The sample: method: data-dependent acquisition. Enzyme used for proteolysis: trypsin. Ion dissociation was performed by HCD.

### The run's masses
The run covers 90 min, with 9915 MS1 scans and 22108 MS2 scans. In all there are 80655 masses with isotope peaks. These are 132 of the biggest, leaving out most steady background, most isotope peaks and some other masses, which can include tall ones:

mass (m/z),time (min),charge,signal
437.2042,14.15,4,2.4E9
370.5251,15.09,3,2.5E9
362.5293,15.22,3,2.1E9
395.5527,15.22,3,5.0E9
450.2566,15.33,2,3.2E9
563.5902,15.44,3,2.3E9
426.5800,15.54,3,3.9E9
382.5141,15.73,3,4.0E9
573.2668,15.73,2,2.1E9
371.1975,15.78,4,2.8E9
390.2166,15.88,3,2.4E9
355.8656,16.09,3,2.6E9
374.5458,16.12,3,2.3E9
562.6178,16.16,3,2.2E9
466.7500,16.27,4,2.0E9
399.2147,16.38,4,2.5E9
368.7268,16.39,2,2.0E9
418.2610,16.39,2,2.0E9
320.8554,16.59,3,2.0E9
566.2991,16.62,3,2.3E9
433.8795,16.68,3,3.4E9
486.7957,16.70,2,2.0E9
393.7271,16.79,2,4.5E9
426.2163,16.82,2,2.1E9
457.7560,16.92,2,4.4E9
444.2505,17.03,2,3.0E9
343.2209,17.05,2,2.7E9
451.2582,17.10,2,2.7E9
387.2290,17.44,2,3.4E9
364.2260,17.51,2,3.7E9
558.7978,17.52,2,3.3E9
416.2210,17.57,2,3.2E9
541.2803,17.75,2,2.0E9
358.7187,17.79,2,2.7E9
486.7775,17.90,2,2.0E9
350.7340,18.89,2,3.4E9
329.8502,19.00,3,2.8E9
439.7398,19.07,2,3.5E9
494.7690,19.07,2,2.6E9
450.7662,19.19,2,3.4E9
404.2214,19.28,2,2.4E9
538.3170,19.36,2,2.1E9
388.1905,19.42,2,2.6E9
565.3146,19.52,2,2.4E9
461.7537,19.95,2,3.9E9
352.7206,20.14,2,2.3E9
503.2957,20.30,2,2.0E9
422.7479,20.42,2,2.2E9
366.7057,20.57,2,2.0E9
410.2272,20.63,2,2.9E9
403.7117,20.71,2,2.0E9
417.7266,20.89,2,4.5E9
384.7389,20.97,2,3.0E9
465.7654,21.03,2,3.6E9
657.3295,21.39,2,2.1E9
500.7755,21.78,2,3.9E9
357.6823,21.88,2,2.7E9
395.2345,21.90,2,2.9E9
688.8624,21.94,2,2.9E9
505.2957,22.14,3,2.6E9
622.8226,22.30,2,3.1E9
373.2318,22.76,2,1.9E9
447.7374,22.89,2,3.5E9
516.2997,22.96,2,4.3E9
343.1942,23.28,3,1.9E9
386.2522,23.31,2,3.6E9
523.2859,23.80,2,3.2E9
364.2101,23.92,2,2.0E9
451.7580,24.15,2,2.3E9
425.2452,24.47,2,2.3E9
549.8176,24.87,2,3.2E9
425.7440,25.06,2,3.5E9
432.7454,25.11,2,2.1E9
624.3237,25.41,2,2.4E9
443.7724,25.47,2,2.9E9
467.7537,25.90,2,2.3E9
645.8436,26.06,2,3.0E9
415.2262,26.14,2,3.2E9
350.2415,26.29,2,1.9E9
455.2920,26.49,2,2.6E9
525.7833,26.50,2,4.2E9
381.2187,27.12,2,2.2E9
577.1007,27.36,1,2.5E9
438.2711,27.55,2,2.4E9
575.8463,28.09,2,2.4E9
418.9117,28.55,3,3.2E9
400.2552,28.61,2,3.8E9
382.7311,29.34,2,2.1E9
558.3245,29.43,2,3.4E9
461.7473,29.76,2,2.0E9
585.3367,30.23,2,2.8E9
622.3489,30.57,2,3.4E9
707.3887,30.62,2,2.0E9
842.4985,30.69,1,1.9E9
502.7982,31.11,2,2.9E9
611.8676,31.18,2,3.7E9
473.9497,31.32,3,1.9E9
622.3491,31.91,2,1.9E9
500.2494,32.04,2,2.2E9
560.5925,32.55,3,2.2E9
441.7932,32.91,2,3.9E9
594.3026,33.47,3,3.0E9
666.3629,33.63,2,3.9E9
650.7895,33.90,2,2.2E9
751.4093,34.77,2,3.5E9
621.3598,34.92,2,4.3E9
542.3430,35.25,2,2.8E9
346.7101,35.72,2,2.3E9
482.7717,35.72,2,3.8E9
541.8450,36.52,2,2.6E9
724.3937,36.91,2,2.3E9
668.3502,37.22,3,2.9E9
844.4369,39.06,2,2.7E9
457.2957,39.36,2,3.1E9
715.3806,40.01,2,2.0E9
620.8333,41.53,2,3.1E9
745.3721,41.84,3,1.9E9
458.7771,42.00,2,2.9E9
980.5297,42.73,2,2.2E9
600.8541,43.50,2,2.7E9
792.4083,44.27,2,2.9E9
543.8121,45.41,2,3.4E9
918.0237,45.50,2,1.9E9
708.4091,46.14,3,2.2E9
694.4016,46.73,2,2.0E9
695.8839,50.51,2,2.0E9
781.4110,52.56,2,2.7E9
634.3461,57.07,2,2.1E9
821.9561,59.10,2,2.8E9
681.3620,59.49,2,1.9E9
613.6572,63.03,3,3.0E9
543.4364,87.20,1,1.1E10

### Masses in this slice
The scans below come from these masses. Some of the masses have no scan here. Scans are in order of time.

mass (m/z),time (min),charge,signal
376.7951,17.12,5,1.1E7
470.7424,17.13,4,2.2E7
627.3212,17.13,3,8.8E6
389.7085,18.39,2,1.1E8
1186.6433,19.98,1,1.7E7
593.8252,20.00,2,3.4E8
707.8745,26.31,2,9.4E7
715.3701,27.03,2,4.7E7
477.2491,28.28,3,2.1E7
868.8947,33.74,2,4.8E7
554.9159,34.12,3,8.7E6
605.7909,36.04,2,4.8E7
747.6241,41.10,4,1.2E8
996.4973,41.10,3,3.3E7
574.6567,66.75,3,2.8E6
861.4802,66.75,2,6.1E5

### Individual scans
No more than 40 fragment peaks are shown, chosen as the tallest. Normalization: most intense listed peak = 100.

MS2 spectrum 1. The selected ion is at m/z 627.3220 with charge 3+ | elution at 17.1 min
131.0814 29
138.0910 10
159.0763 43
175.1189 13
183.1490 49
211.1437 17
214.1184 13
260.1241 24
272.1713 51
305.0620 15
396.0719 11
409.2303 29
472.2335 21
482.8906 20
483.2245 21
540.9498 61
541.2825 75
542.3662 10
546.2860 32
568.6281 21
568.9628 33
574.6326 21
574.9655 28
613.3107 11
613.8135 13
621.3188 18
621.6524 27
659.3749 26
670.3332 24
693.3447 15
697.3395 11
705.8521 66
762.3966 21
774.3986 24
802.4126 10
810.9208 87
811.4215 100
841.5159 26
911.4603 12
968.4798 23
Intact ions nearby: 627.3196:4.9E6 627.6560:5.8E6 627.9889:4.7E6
Labelled peaks: [(175.1189, "y1"), (272.1713, "y2"), (409.2303, "y3"), (546.2860, "y4"), (659.3749, "y5"), (774.3986, "y6"), (911.4603, "y7"), (968.4798, "y8"), (541.2825, "y9++"), (613.3107, "y11++"), (670.3332, "y12++"), (705.8521, "y13++"), (762.3966, "y14++"), (810.9208, "y15++"), (540.9498, "y15+++"), (574.6326, "y16+++"), (159.0763, "b2"), (260.1241, "b3"), (697.3395, "y13-NH3++"), (802.4126, "y15-NH3++"), (131.0814, "a2"), (621.3188, "parent-H2O+++"), (621.6524, "parent-NH3+++"), (183.1490, "internal PI-CO"), (211.1437, "internal PI"), (574.9655, "y16+++ isotope"), (613.8135, "y11++ isotope"), (811.4215, "y15++ isotope")]
Match: SATPIANGSLGHDIHHPR - 99%

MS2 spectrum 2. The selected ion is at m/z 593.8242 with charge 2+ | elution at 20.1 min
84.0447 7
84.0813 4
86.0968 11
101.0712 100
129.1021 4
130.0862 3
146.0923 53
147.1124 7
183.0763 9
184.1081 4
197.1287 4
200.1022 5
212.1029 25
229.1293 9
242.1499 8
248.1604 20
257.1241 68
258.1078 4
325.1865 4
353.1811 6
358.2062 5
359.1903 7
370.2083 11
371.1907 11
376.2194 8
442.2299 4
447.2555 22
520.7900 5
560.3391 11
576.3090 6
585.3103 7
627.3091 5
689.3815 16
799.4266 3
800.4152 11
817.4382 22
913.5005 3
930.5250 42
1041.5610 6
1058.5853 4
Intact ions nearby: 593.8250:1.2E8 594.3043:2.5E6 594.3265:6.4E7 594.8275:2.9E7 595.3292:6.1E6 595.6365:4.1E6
Labelled peaks: [(147.1124, "y1"), (248.1604, "y2"), (376.2194, "y3"), (447.2555, "y4"), (560.3391, "y5"), (689.3815, "y6"), (817.4382, "y7"), (930.5250, "y8"), (1058.5853, "y9"), (257.1241, "b2"), (370.2083, "b3"), (627.3091, "b5"), (129.1021, "y1-H2O"), (130.0862, "y1-NH3"), (358.2062, "y3-H2O"), (359.1903, "y3-NH3"), (799.4266, "y7-H2O"), (800.4152, "y7-NH3"), (913.5005, "y8-NH3"), (1041.5610, "y9-NH3"), (520.7900, "y9-H2O++"), (353.1811, "b3-NH3"), (101.0712, "a1"), (229.1293, "a2"), (585.3103, "parent-NH3++"), (200.1022, "internal AQ"), (242.1499, "internal QL"), (258.1078, "internal QE"), (371.1907, "internal LQE"), (442.2299, "internal QEIA"), (84.0447, "imm(E-H2O)"), (84.0813, "imm(K-NH3)"), (86.0968, "imm(L/I)")]
Match: (+57.02)-AQLQEIAQTK - 85%

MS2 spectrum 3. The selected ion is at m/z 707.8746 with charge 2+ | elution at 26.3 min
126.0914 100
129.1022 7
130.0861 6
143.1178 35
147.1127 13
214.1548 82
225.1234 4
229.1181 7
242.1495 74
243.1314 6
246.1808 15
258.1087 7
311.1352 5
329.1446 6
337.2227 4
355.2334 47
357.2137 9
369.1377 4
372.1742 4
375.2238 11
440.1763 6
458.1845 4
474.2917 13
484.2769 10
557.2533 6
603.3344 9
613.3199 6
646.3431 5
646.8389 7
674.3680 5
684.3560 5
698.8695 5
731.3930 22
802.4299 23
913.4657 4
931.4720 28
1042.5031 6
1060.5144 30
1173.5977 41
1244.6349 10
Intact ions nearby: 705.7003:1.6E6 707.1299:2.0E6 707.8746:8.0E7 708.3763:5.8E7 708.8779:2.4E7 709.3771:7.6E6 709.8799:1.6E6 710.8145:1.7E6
Labelled peaks: [(147.1127, "y1"), (246.1808, "y2"), (375.2238, "y3"), (474.2917, "y4"), (603.3344, "y5"), (674.3680, "y6"), (731.3930, "y7"), (802.4299, "y8"), (931.4720, "y9"), (1060.5144, "y10"), (1173.5977, "y11"), (1244.6349, "y12"), (242.1495, "b2"), (355.2334, "b3"), (484.2769, "b4"), (613.3199, "b5"), (684.3560, "b6"), (129.1022, "y1-H2O"), (130.0861, "y1-NH3"), (357.2137, "y3-H2O"), (913.4657, "y9-H2O"), (1042.5031, "y10-H2O"), (225.1234, "b2-NH3"), (337.2227, "b3-H2O"), (143.1178, "a1"), (214.1548, "a2"), (698.8695, "parent-H2O++"), (229.1181, "internal EV"), (243.1314, "internal LE"), (258.1087, "internal EAG"), (329.1446, "internal EAGA"), (372.1742, "internal LEE"), (126.0914, "imm(K(ac)-NH3)")]
Match: K(+42.01)ALEEAGAEVEVK - 85%

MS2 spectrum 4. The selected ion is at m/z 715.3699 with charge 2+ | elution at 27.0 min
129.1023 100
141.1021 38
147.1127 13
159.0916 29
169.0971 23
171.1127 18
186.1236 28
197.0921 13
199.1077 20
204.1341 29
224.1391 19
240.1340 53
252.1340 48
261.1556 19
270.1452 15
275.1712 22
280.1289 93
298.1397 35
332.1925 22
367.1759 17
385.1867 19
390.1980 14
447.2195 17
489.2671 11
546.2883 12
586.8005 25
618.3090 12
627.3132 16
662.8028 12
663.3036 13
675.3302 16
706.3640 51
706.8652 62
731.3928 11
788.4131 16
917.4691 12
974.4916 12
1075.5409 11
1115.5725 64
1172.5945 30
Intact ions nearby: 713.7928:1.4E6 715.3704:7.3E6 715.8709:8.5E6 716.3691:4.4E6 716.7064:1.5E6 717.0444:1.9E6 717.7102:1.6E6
Labelled peaks: [(147.1127, "y1"), (204.1341, "y2"), (275.1712, "y3"), (390.1980, "y4"), (489.2671, "y5"), (675.3302, "y6"), (788.4131, "y7"), (974.4916, "y8"), (1075.5409, "y9"), (1172.5945, "y10"), (586.8005, "y10++"), (129.1023, "y1-H2O"), (186.1236, "y2-H2O"), (240.1340, "b2-H2O"), (706.3640, "parent-H2O++"), (367.1759, "internal PTW-H2O"), (385.1867, "internal PTW"), (159.0916, "imm(W)"), (706.8652, "parent-H2O++ isotope")]
Match: EKPTWLE(+57.02)VDAGK - 35% / EKPTWLEVD(+57.02)AGK - 35%

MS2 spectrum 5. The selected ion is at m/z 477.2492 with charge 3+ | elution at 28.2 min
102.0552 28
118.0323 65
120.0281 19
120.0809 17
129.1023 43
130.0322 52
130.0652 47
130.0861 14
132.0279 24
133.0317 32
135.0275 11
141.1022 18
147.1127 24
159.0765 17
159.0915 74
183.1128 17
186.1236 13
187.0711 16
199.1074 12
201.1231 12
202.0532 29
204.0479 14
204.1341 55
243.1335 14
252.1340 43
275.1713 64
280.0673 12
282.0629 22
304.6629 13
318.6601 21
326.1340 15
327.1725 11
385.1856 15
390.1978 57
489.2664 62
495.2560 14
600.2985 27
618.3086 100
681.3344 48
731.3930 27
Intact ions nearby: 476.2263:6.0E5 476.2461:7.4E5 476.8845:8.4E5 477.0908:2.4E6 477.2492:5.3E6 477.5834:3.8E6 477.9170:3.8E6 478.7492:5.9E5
Labelled peaks: [(147.1127, "y1"), (204.1341, "y2"), (275.1713, "y3"), (390.1978, "y4"), (489.2664, "y5"), (618.3086, "y6"), (731.3930, "y7"), (187.0711, "b1"), (129.1023, "y1-H2O"), (130.0861, "y1-NH3"), (186.1236, "y2-H2O"), (600.2985, "y6-H2O"), (495.2560, "b4-H2O"), (681.3344, "b5-H2O"), (159.0765, "a1"), (199.1074, "internal PT"), (243.1335, "internal LE"), (385.1856, "internal PTW"), (102.0552, "imm(E)"), (159.0915, "imm(W)")]
Match: (+57.02)-EKPTWLEVDAGK - 65% / E(+57.02)KPTWLEVDAGK - 10% / EK(+57.02)PTWLEVDAGK - 10%

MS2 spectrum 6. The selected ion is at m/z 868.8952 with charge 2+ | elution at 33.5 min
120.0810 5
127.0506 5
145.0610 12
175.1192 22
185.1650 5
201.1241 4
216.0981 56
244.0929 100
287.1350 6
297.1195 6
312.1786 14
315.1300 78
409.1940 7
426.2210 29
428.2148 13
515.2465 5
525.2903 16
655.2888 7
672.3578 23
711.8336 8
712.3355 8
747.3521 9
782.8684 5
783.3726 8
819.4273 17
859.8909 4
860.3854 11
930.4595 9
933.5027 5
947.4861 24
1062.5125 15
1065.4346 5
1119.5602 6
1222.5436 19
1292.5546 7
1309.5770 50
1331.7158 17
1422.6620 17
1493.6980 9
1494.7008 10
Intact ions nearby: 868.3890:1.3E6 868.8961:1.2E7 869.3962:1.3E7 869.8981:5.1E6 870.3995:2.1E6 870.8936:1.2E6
Labelled peaks: [(175.1192, "y1"), (312.1786, "y2"), (426.2210, "y3"), (525.2903, "y4"), (672.3578, "y5"), (819.4273, "y6"), (947.4861, "y7"), (1062.5125, "y8"), (1222.5436, "y9"), (1309.5770, "y10"), (655.2888, "y10++"), (1422.6620, "y11"), (711.8336, "y11++"), (1493.6980, "y12"), (747.3521, "y12++"), (782.8684, "y13++"), (244.0929, "b2"), (315.1300, "b3"), (428.2148, "b4"), (515.2465, "b5"), (1065.4346, "b9"), (409.1940, "y3-NH3"), (930.4595, "y7-NH3"), (1292.5546, "y10-NH3"), (297.1195, "b3-H2O"), (145.0610, "a1"), (216.0981, "a2"), (287.1350, "a3"), (859.8909, "parent-H2O++"), (860.3854, "parent-NH3++"), (201.1241, "internal LS"), (120.0810, "imm(F)"), (712.3355, "y11++ isotope"), (783.3726, "y13++ isotope"), (1494.7008, "y12 isotope")]
Match: (+57.02)-DAALSC(+57.02)DQFFVNHR - 80% / D(+57.02)AALSC(+57.02)DQFFVNHR - 10%

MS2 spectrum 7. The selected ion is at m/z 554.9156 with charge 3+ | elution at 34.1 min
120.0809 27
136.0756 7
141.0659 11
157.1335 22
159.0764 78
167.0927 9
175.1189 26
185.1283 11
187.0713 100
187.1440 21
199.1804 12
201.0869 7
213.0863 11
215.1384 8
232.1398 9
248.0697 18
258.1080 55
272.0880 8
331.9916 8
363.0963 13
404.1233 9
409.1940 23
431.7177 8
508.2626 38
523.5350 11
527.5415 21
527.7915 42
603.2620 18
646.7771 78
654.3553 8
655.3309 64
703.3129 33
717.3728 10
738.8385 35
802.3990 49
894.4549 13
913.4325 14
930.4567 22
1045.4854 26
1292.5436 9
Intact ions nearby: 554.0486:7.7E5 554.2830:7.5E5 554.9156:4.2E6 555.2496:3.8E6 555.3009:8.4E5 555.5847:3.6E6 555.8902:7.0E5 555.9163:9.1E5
Labelled peaks: [(175.1189, "y1"), (409.1940, "y3"), (508.2626, "y4"), (655.3309, "y5"), (802.3990, "y6"), (930.4567, "y7"), (1045.4854, "y8"), (603.2620, "y9++"), (1292.5436, "y10"), (646.7771, "y10++"), (703.3129, "y11++"), (738.8385, "y12++"), (187.0713, "b2"), (258.1080, "b3"), (913.4325, "y7-NH3"), (159.0764, "a2"), (157.1335, "internal AL-CO"), (185.1283, "internal AL"), (248.0697, "internal SC(+57.02)"), (363.0963, "internal SC(+57.02)D"), (404.1233, "internal C(+57.02)DQ"), (120.0809, "imm(F)")]
Match: DAALSC(+57.02)DQFFVN(-17.03)HR - 75%

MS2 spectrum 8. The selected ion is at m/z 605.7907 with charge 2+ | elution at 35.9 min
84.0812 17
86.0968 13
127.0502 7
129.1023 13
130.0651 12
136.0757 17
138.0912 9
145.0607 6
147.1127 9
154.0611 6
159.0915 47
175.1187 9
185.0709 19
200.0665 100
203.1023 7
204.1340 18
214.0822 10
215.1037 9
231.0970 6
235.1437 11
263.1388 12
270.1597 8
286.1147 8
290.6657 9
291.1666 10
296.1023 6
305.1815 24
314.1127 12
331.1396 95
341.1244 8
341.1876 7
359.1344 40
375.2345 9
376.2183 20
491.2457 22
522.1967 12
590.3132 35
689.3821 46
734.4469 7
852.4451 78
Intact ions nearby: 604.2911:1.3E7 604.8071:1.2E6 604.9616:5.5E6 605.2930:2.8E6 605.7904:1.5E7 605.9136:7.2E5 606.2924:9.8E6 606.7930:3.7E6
Labelled peaks: [(147.1127, "y1"), (204.1340, "y2"), (305.1815, "y3"), (376.2183, "y4"), (491.2457, "y5"), (590.3132, "y6"), (689.3821, "y7"), (852.4451, "y8"), (359.1344, "b2"), (522.1967, "b3"), (129.1023, "y1-H2O"), (341.1244, "b2-H2O"), (145.0607, "a1"), (331.1396, "a2"), (215.1037, "internal VD"), (235.1437, "internal YV-CO"), (263.1388, "internal YV"), (84.0812, "imm(K-NH3)"), (136.0757, "imm(Y)"), (159.0915, "imm(W)")]
Match: (+57.02)-DWYVVDATGK - 35% / D(+57.02)WYVVDATGK - 35%

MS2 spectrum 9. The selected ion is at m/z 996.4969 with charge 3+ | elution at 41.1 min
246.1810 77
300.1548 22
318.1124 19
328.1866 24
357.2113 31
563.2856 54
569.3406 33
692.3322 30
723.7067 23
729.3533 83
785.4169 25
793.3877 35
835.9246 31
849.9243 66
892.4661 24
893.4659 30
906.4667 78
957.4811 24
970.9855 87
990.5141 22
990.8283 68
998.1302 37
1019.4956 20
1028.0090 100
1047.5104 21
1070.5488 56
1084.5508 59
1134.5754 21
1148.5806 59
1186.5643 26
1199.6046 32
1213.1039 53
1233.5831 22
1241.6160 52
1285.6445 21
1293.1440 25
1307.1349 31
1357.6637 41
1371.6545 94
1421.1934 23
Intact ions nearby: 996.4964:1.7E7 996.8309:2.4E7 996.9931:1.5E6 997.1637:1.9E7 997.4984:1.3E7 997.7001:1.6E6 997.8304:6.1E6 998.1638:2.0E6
Labelled peaks: [(246.1810, "y2"), (563.2856, "y5"), (692.3322, "y6"), (1047.5104, "y9"), (569.3406, "b5"), (785.4169, "b7"), (1186.5643, "b11"), (729.3533, "b13++"), (793.3877, "b14++"), (849.9243, "b15++"), (906.4667, "b16++"), (970.9855, "b17++"), (1028.0090, "b18++"), (1084.5508, "b19++"), (1148.5806, "b20++"), (1213.1039, "b21++"), (1241.6160, "b22++"), (1307.1349, "b23++"), (1371.6545, "b24++"), (1421.1934, "b25++"), (357.2113, "y3-H2O"), (1019.4956, "b18-NH3++"), (990.8283, "parent-NH3+++"), (318.1124, "internal EGM")]
Match: RAVIESENSAERDQLLENLQEGMEVK - 99%

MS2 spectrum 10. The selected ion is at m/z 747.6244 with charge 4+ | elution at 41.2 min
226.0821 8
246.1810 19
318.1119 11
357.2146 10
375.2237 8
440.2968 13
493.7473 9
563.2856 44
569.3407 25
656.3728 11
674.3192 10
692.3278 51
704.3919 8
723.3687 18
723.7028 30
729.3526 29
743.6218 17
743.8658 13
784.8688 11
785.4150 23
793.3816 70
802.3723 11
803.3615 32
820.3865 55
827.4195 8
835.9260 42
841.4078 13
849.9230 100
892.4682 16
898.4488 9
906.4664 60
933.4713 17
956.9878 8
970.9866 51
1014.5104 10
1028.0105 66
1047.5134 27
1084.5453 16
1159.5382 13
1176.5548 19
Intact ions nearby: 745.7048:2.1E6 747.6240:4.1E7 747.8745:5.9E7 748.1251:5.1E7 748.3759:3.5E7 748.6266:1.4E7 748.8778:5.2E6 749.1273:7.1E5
Same neutral mass as scan 9, at another charge and at about the same time. The peaks in common include that scan's b16++, b17++, b18++, b19++, y2, y5, y6 and y9.
Labelled peaks: [(246.1810, "y2"), (375.2237, "y3"), (563.2856, "y5"), (692.3278, "y6"), (820.3865, "y7"), (933.4713, "y8"), (1047.5134, "y9"), (1176.5548, "y10"), (440.2968, "b4"), (569.3407, "b5"), (656.3728, "b6"), (785.4150, "b7"), (493.7473, "b9++"), (729.3526, "b13++"), (793.3816, "b14++"), (849.9230, "b15++"), (906.4664, "b16++"), (970.9866, "b17++"), (1028.0105, "b18++"), (1084.5453, "b19++"), (723.3687, "b19+++"), (357.2146, "y3-H2O"), (674.3192, "y6-H2O"), (802.3723, "y7-H2O"), (803.3615, "y7-NH3"), (1159.5382, "y10-NH3"), (784.8688, "b14-NH3++"), (841.4078, "b15-NH3++"), (318.1119, "internal EGM"), (723.7028, "b19+++ isotope")]
Match: RAVIESENSAERDQLLENLQEGMEVK - 99%

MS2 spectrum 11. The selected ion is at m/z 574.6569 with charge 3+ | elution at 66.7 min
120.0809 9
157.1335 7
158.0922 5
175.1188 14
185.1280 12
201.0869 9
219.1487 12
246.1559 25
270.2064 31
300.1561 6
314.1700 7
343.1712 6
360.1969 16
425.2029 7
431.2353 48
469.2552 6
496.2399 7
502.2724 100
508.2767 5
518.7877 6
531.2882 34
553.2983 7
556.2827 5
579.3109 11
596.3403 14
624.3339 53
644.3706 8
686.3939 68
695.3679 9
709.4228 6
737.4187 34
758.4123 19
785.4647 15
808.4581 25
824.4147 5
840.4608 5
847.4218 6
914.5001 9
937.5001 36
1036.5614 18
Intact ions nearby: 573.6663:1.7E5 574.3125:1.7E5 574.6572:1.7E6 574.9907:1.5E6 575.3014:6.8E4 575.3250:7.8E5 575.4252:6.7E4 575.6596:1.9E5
Labelled peaks: [(175.1188, "y1"), (246.1559, "y2"), (360.1969, "y3"), (431.2353, "y4"), (502.2724, "y5"), (686.3939, "y7"), (785.4647, "y8"), (914.5001, "y9"), (201.0869, "b2"), (314.1700, "b3"), (425.2029, "b4"), (496.2399, "b5"), (624.3339, "b6"), (737.4187, "b7"), (808.4581, "b8"), (937.5001, "b9"), (469.2552, "b9++"), (1036.5614, "b10"), (518.7877, "b10++"), (158.0922, "y1-NH3"), (343.1712, "y3-NH3"), (556.2827, "y6-NH3"), (596.3403, "a6"), (709.4228, "a7"), (157.1335, "internal LA-CO"), (185.1280, "internal LA"), (300.1561, "internal AEV")]
Match: AELE(-18.01)AKLAEVLAAANAR - 90%

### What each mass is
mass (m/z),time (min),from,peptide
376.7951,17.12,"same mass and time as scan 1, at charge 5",SATPIANGSLGHDIHHPR
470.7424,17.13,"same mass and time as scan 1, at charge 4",SATPIANGSLGHDIHHPR
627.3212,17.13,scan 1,SATPIANGSLGHDIHHPR
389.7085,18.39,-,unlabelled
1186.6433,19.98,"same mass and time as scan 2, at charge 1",(+57.02)-AQLQEIAQTK
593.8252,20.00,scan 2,(+57.02)-AQLQEIAQTK
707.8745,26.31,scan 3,K(+42.01)ALEEAGAEVEVK
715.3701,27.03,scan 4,EKPTWLE(+57.02)VDAGK (only a guess)
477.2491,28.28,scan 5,(+57.02)-EKPTWLEVDAGK (site uncertain)
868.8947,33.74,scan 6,(+57.02)-DAALSC(+57.02)DQFFVNHR (site uncertain)
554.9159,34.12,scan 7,DAALSC(+57.02)DQFFVN(-17.03)HR (uncertain)
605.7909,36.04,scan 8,(+57.02)-DWYVVDATGK (only a guess)
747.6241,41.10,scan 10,RAVIESENSAERDQLLENLQEGMEVK
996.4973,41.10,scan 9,RAVIESENSAERDQLLENLQEGMEVK
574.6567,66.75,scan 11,AELE(-18.01)AKLAEVLAAANAR
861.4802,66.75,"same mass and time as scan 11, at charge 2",AELE(-18.01)AKLAEVLAAANAR